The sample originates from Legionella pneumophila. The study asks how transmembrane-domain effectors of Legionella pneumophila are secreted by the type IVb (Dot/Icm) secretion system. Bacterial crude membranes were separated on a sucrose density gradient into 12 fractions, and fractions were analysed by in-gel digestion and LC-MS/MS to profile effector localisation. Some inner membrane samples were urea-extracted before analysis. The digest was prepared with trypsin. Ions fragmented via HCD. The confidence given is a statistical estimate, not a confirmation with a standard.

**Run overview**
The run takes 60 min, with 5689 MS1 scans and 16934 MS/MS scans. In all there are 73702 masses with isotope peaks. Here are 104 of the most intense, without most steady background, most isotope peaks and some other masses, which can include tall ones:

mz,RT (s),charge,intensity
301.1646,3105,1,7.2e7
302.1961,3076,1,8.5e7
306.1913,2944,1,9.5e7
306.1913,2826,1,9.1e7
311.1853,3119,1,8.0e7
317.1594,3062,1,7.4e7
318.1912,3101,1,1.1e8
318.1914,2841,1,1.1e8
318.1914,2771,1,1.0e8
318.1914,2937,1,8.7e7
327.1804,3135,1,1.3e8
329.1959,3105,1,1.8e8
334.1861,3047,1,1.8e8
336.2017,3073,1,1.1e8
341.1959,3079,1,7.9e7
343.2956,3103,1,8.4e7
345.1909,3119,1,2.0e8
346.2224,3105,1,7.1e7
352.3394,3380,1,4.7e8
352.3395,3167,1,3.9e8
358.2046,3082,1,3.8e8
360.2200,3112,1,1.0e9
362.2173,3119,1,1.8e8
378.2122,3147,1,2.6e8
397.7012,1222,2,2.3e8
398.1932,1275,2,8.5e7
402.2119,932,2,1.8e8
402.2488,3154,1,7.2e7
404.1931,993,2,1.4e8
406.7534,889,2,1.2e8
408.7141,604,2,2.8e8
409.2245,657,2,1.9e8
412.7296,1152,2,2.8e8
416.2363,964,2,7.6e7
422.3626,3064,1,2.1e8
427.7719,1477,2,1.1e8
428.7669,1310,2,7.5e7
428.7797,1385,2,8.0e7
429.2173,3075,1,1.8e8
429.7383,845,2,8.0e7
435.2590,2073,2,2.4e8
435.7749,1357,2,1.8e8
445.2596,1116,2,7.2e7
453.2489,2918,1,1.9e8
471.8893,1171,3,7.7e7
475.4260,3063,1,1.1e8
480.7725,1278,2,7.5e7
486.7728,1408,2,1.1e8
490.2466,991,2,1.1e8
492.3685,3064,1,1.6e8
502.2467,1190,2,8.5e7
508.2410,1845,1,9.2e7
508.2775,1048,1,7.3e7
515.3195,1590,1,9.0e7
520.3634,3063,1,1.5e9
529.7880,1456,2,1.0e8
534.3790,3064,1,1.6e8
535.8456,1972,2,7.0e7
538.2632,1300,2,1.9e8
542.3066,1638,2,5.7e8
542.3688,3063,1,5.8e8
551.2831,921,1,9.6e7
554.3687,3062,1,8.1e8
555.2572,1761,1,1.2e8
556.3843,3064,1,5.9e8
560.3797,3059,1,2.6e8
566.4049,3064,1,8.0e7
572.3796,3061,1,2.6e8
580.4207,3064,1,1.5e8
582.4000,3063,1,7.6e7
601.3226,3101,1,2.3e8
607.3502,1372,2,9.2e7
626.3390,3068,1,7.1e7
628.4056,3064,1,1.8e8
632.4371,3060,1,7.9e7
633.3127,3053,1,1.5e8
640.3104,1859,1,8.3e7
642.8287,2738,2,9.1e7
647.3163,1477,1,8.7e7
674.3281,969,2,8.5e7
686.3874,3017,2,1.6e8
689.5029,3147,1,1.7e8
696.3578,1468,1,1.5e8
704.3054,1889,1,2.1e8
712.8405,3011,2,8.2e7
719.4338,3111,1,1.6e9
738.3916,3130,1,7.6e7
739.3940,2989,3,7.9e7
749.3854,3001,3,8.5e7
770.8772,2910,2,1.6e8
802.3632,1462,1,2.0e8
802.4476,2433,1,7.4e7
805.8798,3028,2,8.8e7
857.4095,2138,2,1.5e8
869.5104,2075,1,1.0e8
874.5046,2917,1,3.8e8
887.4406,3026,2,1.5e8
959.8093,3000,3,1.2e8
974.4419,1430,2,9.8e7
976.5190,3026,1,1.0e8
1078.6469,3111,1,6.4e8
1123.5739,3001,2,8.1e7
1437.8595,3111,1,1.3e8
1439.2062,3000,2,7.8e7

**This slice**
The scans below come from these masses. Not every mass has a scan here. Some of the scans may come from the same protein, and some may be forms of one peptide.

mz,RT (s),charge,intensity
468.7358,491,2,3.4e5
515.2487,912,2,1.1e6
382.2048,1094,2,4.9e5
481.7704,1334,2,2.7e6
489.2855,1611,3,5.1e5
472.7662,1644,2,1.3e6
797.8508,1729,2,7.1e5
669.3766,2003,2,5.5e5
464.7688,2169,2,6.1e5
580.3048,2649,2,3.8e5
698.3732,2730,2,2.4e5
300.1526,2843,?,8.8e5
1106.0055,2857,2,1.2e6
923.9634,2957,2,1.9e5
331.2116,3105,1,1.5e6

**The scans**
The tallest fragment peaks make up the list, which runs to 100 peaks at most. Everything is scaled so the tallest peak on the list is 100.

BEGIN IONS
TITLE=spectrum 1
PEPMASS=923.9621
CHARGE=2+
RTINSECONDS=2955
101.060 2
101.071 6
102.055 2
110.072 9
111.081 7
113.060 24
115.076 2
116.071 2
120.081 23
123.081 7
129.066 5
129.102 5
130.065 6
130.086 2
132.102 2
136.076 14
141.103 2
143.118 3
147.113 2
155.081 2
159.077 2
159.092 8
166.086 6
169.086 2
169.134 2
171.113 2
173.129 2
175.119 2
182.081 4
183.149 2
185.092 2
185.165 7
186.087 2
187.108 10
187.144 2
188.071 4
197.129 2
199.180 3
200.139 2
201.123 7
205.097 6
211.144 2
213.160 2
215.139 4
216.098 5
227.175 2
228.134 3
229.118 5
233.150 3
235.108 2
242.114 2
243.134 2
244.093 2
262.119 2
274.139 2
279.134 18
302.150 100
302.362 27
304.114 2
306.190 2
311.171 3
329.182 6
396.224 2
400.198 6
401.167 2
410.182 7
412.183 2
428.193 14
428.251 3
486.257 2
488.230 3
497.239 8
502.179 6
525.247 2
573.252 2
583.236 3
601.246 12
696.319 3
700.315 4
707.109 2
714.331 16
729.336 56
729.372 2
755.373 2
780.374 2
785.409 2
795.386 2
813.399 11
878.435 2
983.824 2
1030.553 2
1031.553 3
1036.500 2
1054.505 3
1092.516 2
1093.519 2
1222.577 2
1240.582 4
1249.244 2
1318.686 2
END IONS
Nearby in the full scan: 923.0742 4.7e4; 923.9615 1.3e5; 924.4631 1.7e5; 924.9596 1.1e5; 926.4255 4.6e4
Sequence: unassigned

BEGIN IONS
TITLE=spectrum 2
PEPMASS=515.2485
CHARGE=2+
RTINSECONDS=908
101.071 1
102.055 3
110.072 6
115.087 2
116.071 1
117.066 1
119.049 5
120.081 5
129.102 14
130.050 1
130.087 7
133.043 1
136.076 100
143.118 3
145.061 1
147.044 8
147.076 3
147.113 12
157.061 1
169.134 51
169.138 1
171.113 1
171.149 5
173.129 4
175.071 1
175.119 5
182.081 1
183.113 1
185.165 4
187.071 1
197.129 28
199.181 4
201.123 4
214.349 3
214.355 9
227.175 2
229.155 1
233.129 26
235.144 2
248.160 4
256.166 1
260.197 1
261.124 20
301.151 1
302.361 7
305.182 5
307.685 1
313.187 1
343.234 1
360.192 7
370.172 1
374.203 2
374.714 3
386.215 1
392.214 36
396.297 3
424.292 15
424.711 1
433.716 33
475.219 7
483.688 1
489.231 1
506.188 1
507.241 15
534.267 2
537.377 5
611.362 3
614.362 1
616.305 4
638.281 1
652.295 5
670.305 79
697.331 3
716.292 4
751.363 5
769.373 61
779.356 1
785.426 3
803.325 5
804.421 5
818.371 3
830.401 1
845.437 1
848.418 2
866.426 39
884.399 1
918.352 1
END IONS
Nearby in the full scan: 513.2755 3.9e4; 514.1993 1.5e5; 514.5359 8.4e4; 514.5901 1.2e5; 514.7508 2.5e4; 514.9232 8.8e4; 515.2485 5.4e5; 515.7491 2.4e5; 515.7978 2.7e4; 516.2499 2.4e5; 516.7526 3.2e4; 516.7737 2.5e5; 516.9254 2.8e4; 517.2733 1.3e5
Sequence: YPVYDSGTK
Estimated confidence: very strong
Protein: Metal ion transporter (yfjD, A0A378K5L3)
What each peak is:
- 136.076: immonium Y
- 670.305: y6
- 769.373: y7
- 169.134: PV-CO internal
- 866.426: y8
- 392.214: y4
- 433.716: y8^2
- 197.129: PV internal
- 233.129: a2
- 261.124: b2
- 507.241: y5
- 129.102: y1-H2O
- 147.113: y1
- 475.219: PVYD internal
- 130.087: y1-NH3
- 360.192: b3
- 305.182: y3
- 751.363: y7-H2O
- 652.295: y6-H2O
- 248.160: y2
- 848.418: y8-H2O
- 374.203: y4-H2O
- 638.281: b5
- 117.066: SG-CO internal
- 424.711: y8-H2O^2
- 145.061: SG internal
- 489.231: y5-H2O

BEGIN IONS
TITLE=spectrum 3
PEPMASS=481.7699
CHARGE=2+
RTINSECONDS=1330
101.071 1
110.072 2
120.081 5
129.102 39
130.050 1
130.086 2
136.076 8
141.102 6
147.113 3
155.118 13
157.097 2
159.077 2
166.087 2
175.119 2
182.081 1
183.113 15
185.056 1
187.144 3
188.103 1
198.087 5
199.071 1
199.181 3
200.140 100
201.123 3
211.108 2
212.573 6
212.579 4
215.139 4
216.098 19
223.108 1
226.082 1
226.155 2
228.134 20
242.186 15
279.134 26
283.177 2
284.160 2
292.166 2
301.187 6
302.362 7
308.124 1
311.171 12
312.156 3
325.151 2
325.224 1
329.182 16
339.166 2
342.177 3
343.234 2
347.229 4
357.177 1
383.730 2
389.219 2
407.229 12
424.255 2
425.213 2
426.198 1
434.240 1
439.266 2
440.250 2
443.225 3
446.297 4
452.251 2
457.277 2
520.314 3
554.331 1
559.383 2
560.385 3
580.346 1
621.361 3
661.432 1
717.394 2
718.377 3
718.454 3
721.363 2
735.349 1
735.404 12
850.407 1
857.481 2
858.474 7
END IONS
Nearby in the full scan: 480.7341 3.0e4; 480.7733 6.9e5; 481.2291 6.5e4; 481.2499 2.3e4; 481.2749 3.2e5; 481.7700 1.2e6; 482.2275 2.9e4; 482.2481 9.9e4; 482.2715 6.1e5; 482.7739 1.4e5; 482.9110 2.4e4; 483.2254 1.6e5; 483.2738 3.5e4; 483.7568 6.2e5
Sequence: NINTLKPY
Estimated confidence: very strong
Protein: Metal ion transporter (yfjD, A0A378K5L3)
What each peak is:
- 200.140: a2
- 279.134: y2
- 228.134: b2
- 216.098: NT internal
- 329.182: INT internal
- 242.186: LK internal
- 311.171: INT-H2O internal
- 407.229: y3
- 735.404: y6
- 136.076: immonium Y
- 198.087: NT-H2O internal
- 215.139: TL internal
- 718.377: y6-NH3
- 621.361: y5
- 187.144: TL-CO internal
- 443.225: b4
- 520.314: y4
- 342.177: b3
- 211.108: b2-NH3
- 226.155: KP internal
- 425.213: b4-H2O
- 717.394: y6-H2O
- 457.277: NTLK internal
- 343.234: TLK internal
- 325.151: b3-NH3
- 389.219: y3-H2O
- 188.103: NT-CO internal
- 182.081: y1
- 325.224: TLK-H2O internal
- 426.198: b4-NH3

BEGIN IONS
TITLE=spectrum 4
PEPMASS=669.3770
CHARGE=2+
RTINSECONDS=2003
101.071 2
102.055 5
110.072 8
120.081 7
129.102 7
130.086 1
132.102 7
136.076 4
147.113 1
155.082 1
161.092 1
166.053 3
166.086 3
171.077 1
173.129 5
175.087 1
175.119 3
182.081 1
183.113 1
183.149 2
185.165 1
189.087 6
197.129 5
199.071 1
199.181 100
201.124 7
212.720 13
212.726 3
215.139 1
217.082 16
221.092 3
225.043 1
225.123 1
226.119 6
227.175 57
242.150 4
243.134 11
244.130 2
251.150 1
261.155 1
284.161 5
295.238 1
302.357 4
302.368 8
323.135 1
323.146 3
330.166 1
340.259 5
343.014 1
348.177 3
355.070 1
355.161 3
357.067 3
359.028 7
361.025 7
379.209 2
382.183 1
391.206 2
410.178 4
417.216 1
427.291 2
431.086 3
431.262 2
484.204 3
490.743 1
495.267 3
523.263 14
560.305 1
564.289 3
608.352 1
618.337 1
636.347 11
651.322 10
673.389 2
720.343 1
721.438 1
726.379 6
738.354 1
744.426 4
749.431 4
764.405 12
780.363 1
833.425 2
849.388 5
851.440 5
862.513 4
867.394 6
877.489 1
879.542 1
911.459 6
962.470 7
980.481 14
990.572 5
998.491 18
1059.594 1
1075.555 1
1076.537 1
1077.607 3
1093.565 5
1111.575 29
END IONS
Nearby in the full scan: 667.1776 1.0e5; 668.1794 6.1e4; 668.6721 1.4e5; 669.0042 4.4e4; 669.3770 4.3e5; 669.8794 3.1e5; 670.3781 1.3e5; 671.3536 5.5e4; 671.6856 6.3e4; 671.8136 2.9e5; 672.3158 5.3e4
Sequence: LILSGQHLQSEL
Estimated confidence: very strong
Protein: Metal ion transporter (yfjD, A0A378K5L3)
What each peak is:
- 199.181: a2
- 227.175: b2
- 1111.575: y10
- 998.491: y9
- 217.082: SE internal
- 980.481: y9-H2O
- 243.134: y2-H2O
- 110.072: immonium H
- 132.102: y1
- 201.124: LS internal
- 726.379: y6
- 911.459: y8
- 189.087: SE-CO internal
- 173.129: LS-CO internal
- 340.259: b3
- 990.572: b9
- 1093.565: y10-H2O
- 102.055: immonium E
- 242.150: LQ internal
- 862.513: b8
- 410.178: SGQH internal
- 749.431: b7
- 1077.607: b10
- 348.177: y3
- 323.146: GQH internal
- 427.291: b4
- 101.071: immonium Q
- 379.209: QHL internal
- 330.166: y3-H2O
- 251.150: HL internal
- 199.071: SE-H2O internal
- 183.113: LS-H2O internal
- 1059.594: b10-H2O
- 721.438: a7
- 490.743: y9-H2O^2

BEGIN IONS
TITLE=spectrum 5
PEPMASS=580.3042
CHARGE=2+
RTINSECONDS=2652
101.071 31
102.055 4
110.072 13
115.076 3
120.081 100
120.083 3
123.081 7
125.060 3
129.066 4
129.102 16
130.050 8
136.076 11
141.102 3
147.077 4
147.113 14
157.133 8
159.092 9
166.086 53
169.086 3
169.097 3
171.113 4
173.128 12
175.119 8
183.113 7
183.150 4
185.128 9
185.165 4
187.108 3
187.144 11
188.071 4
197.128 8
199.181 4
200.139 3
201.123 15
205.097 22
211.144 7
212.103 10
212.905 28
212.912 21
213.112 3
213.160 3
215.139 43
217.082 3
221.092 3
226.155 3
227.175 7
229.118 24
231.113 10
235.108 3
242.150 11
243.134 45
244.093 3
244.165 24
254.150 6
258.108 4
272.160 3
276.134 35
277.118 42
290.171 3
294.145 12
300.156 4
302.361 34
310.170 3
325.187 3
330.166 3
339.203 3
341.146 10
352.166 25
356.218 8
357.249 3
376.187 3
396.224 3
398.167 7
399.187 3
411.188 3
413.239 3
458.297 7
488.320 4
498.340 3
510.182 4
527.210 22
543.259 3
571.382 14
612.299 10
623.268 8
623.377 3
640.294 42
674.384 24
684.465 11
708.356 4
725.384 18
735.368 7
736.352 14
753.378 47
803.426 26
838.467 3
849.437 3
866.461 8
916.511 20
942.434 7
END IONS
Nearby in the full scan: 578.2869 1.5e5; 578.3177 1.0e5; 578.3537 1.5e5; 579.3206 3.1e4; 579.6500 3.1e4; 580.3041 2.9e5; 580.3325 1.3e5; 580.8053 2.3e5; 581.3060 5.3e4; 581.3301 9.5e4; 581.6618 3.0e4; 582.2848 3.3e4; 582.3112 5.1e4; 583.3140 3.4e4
Sequence: LPNEGEIIQF
Estimated confidence: very strong
Protein: Metal ion transporter (yfjD, A0A378K5L3)
What each peak is:
- 120.081: immonium F
- 166.086: y1
- 753.378: b7
- 640.294: b6
- 277.118: y2-NH3
- 276.134: y2-H2O
- 101.071: immonium Q
- 527.210: PNEGE internal
- 725.384: a7
- 736.352: b7-NH3
- 294.145: y2
- 341.146: PNE internal
- 612.299: a6
- 356.218: EII internal
- 623.268: b6-NH3
- 866.461: b8
- 398.167: PNEG internal
- 211.144: b2
- 735.368: b7-H2O
- 183.150: a2
- 102.055: immonium E
- 300.156: GEI internal
- 849.437: b8-NH3
- 838.467: a8
- 325.187: b3
- 413.239: GEII internal

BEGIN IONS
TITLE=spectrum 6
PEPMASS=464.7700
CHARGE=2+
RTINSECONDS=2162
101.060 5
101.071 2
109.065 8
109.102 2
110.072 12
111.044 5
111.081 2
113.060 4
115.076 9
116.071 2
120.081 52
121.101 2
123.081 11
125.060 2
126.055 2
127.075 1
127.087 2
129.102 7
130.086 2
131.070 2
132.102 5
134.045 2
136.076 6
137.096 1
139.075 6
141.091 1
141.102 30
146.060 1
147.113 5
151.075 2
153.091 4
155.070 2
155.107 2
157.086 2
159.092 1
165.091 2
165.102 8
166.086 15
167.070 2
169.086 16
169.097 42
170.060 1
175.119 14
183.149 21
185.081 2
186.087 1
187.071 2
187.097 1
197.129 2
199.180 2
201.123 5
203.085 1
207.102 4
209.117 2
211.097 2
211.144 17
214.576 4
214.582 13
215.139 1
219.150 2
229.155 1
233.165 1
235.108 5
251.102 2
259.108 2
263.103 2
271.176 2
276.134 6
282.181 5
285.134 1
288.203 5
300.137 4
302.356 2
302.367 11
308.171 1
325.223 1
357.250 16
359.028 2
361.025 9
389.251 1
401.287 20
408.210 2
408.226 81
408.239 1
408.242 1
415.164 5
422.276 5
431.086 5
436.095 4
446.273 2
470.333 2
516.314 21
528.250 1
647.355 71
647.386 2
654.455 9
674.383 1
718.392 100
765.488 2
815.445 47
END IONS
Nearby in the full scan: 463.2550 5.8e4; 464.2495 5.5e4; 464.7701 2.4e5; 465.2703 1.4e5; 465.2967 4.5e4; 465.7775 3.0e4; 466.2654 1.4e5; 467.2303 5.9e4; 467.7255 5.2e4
Sequence: LPAMDLLR
Estimated confidence: very strong
Protein: Metal ion transporter (yfjD, A0A378K5L3)
What each peak is:
- 718.392: y6
- 408.226: y7^2
- 647.355: y5
- 815.445: y7
- 169.097: PA internal
- 141.102: PA-CO internal
- 516.314: y4
- 183.149: a2
- 401.287: y3
- 211.144: b2
- 175.119: y1
- 288.203: y2
- 282.181: b3
- 415.164: PAMD internal
- 300.137: PAM internal
- 271.176: y2-NH3
- 528.250: b5
- 203.085: AM internal

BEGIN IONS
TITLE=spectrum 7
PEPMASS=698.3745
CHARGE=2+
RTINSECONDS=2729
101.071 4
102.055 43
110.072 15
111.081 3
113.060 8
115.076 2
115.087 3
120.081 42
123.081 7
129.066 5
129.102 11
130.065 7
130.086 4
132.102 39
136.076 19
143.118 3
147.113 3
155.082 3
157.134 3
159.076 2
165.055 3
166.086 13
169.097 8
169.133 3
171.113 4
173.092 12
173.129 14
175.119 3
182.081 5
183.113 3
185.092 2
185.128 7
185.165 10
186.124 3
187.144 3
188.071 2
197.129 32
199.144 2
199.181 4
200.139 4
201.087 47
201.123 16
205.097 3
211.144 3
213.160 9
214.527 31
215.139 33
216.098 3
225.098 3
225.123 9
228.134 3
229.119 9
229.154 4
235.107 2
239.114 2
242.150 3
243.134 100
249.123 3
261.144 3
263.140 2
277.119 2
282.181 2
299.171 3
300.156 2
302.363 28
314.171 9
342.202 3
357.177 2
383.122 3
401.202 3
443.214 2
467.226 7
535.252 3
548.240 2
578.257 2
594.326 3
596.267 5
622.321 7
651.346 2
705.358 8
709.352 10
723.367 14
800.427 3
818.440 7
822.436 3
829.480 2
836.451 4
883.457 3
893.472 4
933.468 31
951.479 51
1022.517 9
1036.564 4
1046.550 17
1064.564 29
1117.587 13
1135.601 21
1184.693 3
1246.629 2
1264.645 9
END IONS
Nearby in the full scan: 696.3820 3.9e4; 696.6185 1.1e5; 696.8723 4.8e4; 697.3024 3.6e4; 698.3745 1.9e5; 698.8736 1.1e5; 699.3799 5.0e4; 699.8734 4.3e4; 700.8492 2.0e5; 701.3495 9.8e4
Sequence: EILEHTLDLAEL
Estimated confidence: very strong
Protein: Metal ion transporter (yfjD, A0A378K5L3)
What each peak is:
- 243.134: b2
- 951.479: b8
- 201.087: AE internal
- 102.055: a1
- 132.102: y1
- 215.139: a2
- 933.468: b8-H2O
- 1064.564: b9
- 1135.601: b10
- 1046.550: b9-H2O
- 201.123: LD-CO internal
- 110.072: immonium H
- 723.367: b6
- 1117.587: b10-H2O
- 173.092: AE-CO internal
- 1022.517: y9-H2O
- 229.119: LD internal
- 1264.645: b11
- 314.171: y3-H2O
- 225.123: b2-H2O
- 705.358: b6-H2O
- 185.128: LA internal
- 818.440: b7-H2O
- 622.321: b5
- 467.226: HTLD internal
- 836.451: b7
- 893.472: y8-H2O
- 1036.564: a9
- 594.326: a5
- 157.134: LA-CO internal
- 261.144: y2
- 342.202: LDL internal
- 1246.629: b11-H2O
- 300.156: DLA internal
- 239.114: HT internal

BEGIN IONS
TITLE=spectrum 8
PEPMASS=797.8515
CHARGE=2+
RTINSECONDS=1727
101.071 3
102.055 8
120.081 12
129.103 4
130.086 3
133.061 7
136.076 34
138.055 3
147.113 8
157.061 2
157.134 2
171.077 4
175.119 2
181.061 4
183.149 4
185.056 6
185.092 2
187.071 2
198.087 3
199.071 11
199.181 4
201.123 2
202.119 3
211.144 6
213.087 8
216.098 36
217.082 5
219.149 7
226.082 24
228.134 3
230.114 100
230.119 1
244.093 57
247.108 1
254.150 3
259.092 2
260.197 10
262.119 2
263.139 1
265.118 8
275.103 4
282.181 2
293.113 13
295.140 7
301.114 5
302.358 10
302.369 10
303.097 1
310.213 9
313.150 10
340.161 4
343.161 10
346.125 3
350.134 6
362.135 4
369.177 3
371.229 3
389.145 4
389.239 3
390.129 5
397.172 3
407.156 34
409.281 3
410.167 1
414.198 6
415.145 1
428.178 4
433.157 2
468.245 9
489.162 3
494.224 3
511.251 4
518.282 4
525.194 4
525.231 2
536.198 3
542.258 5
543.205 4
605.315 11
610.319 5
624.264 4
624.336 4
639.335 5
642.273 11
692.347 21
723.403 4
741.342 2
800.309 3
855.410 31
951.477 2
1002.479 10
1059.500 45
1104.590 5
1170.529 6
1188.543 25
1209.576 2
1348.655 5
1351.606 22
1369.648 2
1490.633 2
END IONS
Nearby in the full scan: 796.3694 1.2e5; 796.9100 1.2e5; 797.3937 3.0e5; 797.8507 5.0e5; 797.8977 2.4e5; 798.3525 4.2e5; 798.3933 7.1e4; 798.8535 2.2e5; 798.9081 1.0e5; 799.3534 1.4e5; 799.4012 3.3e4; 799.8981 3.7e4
Sequence: NEYEGFYSSEELK
Estimated confidence: very strong
Protein: Metal ion transporter (yfjD, A0A378K5L3)
What each peak is:
- 244.093: b2
- 1059.500: y9
- 216.098: a2
- 136.076: immonium Y
- 407.156: b3
- 855.410: y7
- 1188.543: y10
- 226.082: b2-H2O
- 1351.606: y11
- 692.347: y6
- 293.113: EY internal
- 120.081: immonium F
- 199.071: SE-H2O internal
- 605.315: y5
- 260.197: y2
- 1002.479: y8
- 102.055: immonium E
- 147.113: y1
- 265.118: EY-CO internal
- 1170.529: y10-H2O
- 350.134: YEG internal
- 390.129: b3-NH3
- 217.082: SE internal
- 129.103: y1-H2O
- 389.145: b3-H2O
- 518.282: y4
- 275.103: EY-H2O internal
- 130.086: y1-NH3
- 389.239: y3
- 536.198: b4
- 371.229: y3-H2O
- 346.125: SEE internal
- 187.071: EG internal
- 259.092: EE internal
- 433.157: SSEE internal

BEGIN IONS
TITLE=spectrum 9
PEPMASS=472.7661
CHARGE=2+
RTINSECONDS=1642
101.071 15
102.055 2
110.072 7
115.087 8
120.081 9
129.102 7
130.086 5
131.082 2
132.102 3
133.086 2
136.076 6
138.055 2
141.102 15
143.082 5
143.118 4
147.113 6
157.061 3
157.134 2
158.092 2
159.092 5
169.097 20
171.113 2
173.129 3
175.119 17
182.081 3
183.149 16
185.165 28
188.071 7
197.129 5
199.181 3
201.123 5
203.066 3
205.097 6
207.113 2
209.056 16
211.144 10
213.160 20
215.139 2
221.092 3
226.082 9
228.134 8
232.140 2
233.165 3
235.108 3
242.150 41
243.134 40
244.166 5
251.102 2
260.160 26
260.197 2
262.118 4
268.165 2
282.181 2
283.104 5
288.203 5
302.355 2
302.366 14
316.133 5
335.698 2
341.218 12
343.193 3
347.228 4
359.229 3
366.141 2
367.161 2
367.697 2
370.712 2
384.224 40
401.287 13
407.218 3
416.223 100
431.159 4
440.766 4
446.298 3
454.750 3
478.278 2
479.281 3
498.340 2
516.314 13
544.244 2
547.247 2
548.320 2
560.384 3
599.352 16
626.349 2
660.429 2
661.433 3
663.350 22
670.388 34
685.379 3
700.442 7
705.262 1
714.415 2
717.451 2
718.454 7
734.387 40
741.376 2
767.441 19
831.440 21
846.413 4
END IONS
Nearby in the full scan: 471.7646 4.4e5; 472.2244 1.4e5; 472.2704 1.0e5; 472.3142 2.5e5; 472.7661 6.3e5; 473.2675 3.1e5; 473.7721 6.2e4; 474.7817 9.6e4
Relative to scan 6, the neutral mass is about 15.99 Da heavier. Recurring here: that scan's b2, b3, y1, y2, y3 and y4. Moved by the same mass, divided by the ion's charge: that scan's b5 to 544.244, y5 to 663.350, y6 to 734.387, y7 to 831.440, y7^2 to 416.223.
Sequence: LPAM(ox)DLLR
Estimated confidence: very strong
Protein: Metal ion transporter (yfjD, A0A378K5L3)
What each peak is:
- 416.223: y7^2
- 734.387: y6
- 384.224: y7-CH4SO^2
- 670.388: y6-CH4SO
- 663.350: y5
- 831.440: y7
- 767.441: y7-CH4SO
- 175.119: y1
- 599.352: y5-CH4SO
- 183.149: a2
- 401.287: y3
- 516.314: y4
- 211.144: b2
- 316.133: PAM(ox) internal
- 288.203: y2
- 431.159: PAM(ox)D internal
- 440.766: parent-CH4SO^2
- 407.218: y7-H2O^2
- 544.244: b5
- 158.092: y1-NH3
- 282.181: b3
- 367.697: y6^2
- 335.698: y6-CH4SO^2

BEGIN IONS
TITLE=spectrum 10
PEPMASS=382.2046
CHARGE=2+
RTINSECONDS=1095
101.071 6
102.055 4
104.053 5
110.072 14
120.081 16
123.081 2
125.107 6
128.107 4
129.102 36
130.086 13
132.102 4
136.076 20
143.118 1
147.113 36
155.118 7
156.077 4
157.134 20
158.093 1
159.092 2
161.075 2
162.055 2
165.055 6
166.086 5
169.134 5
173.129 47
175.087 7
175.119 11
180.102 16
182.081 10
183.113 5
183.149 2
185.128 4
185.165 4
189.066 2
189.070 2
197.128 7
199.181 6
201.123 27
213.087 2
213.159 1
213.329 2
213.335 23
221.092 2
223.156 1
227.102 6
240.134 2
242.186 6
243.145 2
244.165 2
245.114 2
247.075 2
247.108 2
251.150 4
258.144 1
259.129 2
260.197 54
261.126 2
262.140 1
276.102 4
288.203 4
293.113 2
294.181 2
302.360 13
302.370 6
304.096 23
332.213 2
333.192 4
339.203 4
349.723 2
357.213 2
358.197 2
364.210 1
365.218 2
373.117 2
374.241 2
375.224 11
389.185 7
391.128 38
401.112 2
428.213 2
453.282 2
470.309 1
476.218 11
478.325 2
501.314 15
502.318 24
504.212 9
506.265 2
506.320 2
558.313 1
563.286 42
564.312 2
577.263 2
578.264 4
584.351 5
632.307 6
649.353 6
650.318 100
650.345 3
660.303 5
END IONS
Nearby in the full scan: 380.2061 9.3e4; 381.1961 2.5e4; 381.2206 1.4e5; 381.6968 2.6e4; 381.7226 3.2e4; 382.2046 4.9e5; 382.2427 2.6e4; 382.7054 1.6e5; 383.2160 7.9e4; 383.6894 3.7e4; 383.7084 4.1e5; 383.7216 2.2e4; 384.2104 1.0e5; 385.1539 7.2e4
Sequence: LSGMDIK
Estimated confidence: very strong
Protein: Metal ion transporter (yfjD, A0A378K5L3)
What each peak is:
- 650.318: y6
- 260.197: y2
- 173.129: a2
- 563.286: y5
- 391.128: SGMD internal
- 129.102: y1-H2O
- 147.113: y1
- 201.123: b2
- 304.096: GMD internal
- 130.086: y1-NH3
- 476.218: a5
- 375.224: y3
- 504.212: b5
- 389.185: b4
- 632.307: y6-H2O
- 242.186: y2-H2O
- 104.053: immonium M
- 183.113: b2-H2O
- 276.102: SGM internal
- 240.134: b3-H2O
- 189.070: GM internal
- 247.075: MD internal
- 357.213: y3-H2O
- 506.265: y4
- 358.197: y3-NH3
- 161.075: GM-CO internal
- 258.144: b3

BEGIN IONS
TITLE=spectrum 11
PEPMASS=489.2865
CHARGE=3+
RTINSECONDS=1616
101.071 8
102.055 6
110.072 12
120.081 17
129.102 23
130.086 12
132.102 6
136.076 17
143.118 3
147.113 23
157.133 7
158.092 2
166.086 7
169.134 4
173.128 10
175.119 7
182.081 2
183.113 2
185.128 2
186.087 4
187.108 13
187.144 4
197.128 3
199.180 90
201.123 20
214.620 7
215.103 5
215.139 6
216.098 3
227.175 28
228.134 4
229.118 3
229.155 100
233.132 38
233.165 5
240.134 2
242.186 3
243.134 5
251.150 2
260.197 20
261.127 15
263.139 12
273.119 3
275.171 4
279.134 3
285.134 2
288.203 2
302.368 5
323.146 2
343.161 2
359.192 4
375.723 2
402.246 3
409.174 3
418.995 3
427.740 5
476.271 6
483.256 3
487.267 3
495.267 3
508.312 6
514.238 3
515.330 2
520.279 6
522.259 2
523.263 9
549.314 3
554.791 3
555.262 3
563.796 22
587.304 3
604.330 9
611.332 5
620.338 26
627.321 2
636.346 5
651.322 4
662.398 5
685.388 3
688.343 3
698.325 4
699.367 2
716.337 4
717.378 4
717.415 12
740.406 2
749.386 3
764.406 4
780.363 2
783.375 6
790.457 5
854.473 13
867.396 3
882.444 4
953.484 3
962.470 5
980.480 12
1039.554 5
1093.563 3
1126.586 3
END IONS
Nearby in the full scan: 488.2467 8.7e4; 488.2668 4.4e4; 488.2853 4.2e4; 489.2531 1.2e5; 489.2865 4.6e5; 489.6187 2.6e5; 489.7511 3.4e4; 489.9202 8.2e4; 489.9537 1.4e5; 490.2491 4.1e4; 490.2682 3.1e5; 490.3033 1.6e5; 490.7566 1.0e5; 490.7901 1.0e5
Compared with scan 4, this peptide measures about 128.10 Da heavier. The peaks in common include scan 4's b2. Shifted by that mass: scan 4's y1 to 260.197 (y2 here), y3 to 476.271 (y4 here), y6 to 854.473 (y7 here), y8 to 1039.554 (y9 here), y9 to 1126.586 (y10 here).
Sequence: LILSGQHLQSELK
Estimated confidence: very strong
Protein: Metal ion transporter (yfjD, A0A378K5L3)
What each peak is:
- 199.180: a2
- 227.175: b2
- 620.338: y11^2
- 129.102: y1-H2O
- 147.113: y1
- 563.796: y10^2
- 260.197: y2
- 854.473: y7
- 110.072: immonium H
- 717.415: y6
- 130.086: y1-NH3
- 604.330: y5
- 101.071: immonium Q
- 476.271: y4
- 102.055: immonium E
- 520.279: y9^2
- 427.740: y7^2
- 611.332: y11-H2O^2
- 1039.554: y9
- 483.256: y8-NH3^2
- 1126.586: y10
- 273.119: SGQ internal
- 587.304: y5-NH3
- 554.791: y10-H2O^2
- 242.186: y2-H2O
- 323.146: GQH internal

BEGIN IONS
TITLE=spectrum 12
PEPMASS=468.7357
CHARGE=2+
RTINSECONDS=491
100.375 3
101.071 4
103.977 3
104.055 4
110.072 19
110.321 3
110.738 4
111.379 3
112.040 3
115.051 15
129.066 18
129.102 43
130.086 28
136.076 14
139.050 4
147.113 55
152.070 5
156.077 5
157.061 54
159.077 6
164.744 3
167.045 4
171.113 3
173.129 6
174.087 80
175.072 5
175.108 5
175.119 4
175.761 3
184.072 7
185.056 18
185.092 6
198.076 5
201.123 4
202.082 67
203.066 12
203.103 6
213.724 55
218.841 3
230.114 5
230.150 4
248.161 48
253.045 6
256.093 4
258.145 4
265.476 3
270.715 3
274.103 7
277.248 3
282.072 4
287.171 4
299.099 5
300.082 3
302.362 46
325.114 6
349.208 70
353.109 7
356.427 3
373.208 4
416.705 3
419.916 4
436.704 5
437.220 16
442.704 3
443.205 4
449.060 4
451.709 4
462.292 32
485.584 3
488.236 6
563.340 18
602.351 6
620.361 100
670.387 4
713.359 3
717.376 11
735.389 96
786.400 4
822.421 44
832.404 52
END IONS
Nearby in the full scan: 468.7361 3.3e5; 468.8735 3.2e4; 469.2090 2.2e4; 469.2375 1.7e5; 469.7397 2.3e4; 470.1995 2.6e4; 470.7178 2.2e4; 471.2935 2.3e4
Sequence: NSDGTITTK
Estimated confidence: very strong
Protein: Metal ion transporter (yfjD, A0A378K5L3)
What each peak is:
- 620.361: y6
- 735.389: y7
- 174.087: a2
- 349.208: y3
- 202.082: b2
- 147.113: y1
- 248.161: y2
- 822.421: y8
- 129.102: y1-H2O
- 462.292: y4
- 130.086: y1-NH3
- 185.056: b2-NH3
- 563.340: y5
- 203.066: SD internal
- 717.376: y7-H2O
- 184.072: b2-H2O
- 274.103: DGT internal
- 185.092: TT-H2O internal
- 159.077: GT internal
- 602.351: y6-H2O
- 203.103: TT internal
- 175.072: SD-CO internal
- 175.108: TT-CO internal
- 299.099: b3-H2O
- 230.150: y2-H2O
- 256.093: DGT-H2O internal
- 373.208: GTIT internal
- 300.082: b3-NH3

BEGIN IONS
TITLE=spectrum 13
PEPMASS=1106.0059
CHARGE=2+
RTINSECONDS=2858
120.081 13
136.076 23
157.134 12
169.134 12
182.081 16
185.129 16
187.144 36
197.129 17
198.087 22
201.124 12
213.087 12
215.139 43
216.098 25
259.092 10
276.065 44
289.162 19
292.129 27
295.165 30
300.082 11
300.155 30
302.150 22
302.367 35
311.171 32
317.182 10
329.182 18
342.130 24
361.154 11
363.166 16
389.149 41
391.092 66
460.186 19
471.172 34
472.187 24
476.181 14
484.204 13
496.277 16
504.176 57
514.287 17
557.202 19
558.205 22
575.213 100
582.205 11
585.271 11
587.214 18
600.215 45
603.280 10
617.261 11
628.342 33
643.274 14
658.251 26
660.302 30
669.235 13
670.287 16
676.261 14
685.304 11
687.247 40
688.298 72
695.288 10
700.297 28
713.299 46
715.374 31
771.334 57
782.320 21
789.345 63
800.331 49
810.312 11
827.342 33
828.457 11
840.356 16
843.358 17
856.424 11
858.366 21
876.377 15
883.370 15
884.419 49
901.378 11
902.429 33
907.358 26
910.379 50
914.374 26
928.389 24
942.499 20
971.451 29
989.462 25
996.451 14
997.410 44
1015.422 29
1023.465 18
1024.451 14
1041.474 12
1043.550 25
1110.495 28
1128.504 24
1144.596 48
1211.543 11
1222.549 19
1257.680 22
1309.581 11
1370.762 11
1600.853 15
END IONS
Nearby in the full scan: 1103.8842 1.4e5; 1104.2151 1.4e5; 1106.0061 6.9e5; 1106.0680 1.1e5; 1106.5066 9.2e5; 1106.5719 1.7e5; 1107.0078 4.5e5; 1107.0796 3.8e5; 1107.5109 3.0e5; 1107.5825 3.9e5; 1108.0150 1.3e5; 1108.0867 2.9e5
Sequence: ALDC(cam)DITLSPDEEELNTLY
Estimated confidence: very strong
Protein: Metal ion transporter (yfjD, A0A378K5L3)
What each peak is:
- 575.213: b5
- 688.298: b6
- 391.092: DC(cam)D internal
- 789.345: b7
- 771.334: b7-H2O
- 504.176: LDC(cam)D internal
- 884.419: b8-H2O
- 713.299: PDEEEL internal
- 600.215: PDEEE internal
- 389.149: LDC(cam) internal
- 471.172: PDEE internal
- 902.429: b8
- 311.171: LNT-H2O internal
- 295.165: y2
- 300.155: b3
- 660.302: a6
- 971.451: b9-H2O
- 989.462: b9
- 342.130: PDE internal
- 136.076: immonium Y
- 460.186: b4
- 557.202: b5-H2O
- 1222.549: y10
- 329.182: LNT internal
- 185.129: b2
- 182.081: y1
- 670.287: b6-H2O
- 157.134: a2
- 1309.581: y11

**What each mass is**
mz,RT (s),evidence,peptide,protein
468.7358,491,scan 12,NSDGTITTK,yfjD
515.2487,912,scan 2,YPVYDSGTK,yfjD
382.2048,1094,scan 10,LSGMDIK,yfjD
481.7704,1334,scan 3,NINTLKPY,yfjD
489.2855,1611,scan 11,LILSGQHLQSELK,yfjD
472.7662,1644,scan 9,LPAM(ox)DLLR,yfjD
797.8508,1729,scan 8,NEYEGFYSSEELK,yfjD
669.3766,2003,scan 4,LILSGQHLQSEL,yfjD
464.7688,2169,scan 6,LPAMDLLR,yfjD
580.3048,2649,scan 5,LPNEGEIIQF,yfjD
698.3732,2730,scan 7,EILEHTLDLAEL,yfjD
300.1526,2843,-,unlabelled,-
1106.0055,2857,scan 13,ALDC(cam)DITLSPDEEELNTLY,yfjD
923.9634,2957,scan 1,unlabelled,-
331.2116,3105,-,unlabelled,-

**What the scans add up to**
- Scans 2, 3, 4, 5, 6, 7, 8, 9, 10, 11, 12 and 13: 11 peptides of Metal ion transporter (yfjD, A0A378K5L3). These scans cover residues 168-200, 205-216, 252-260, 280-287, 298-305, 355-363, 374-392 and 402-411 of its 439 residues.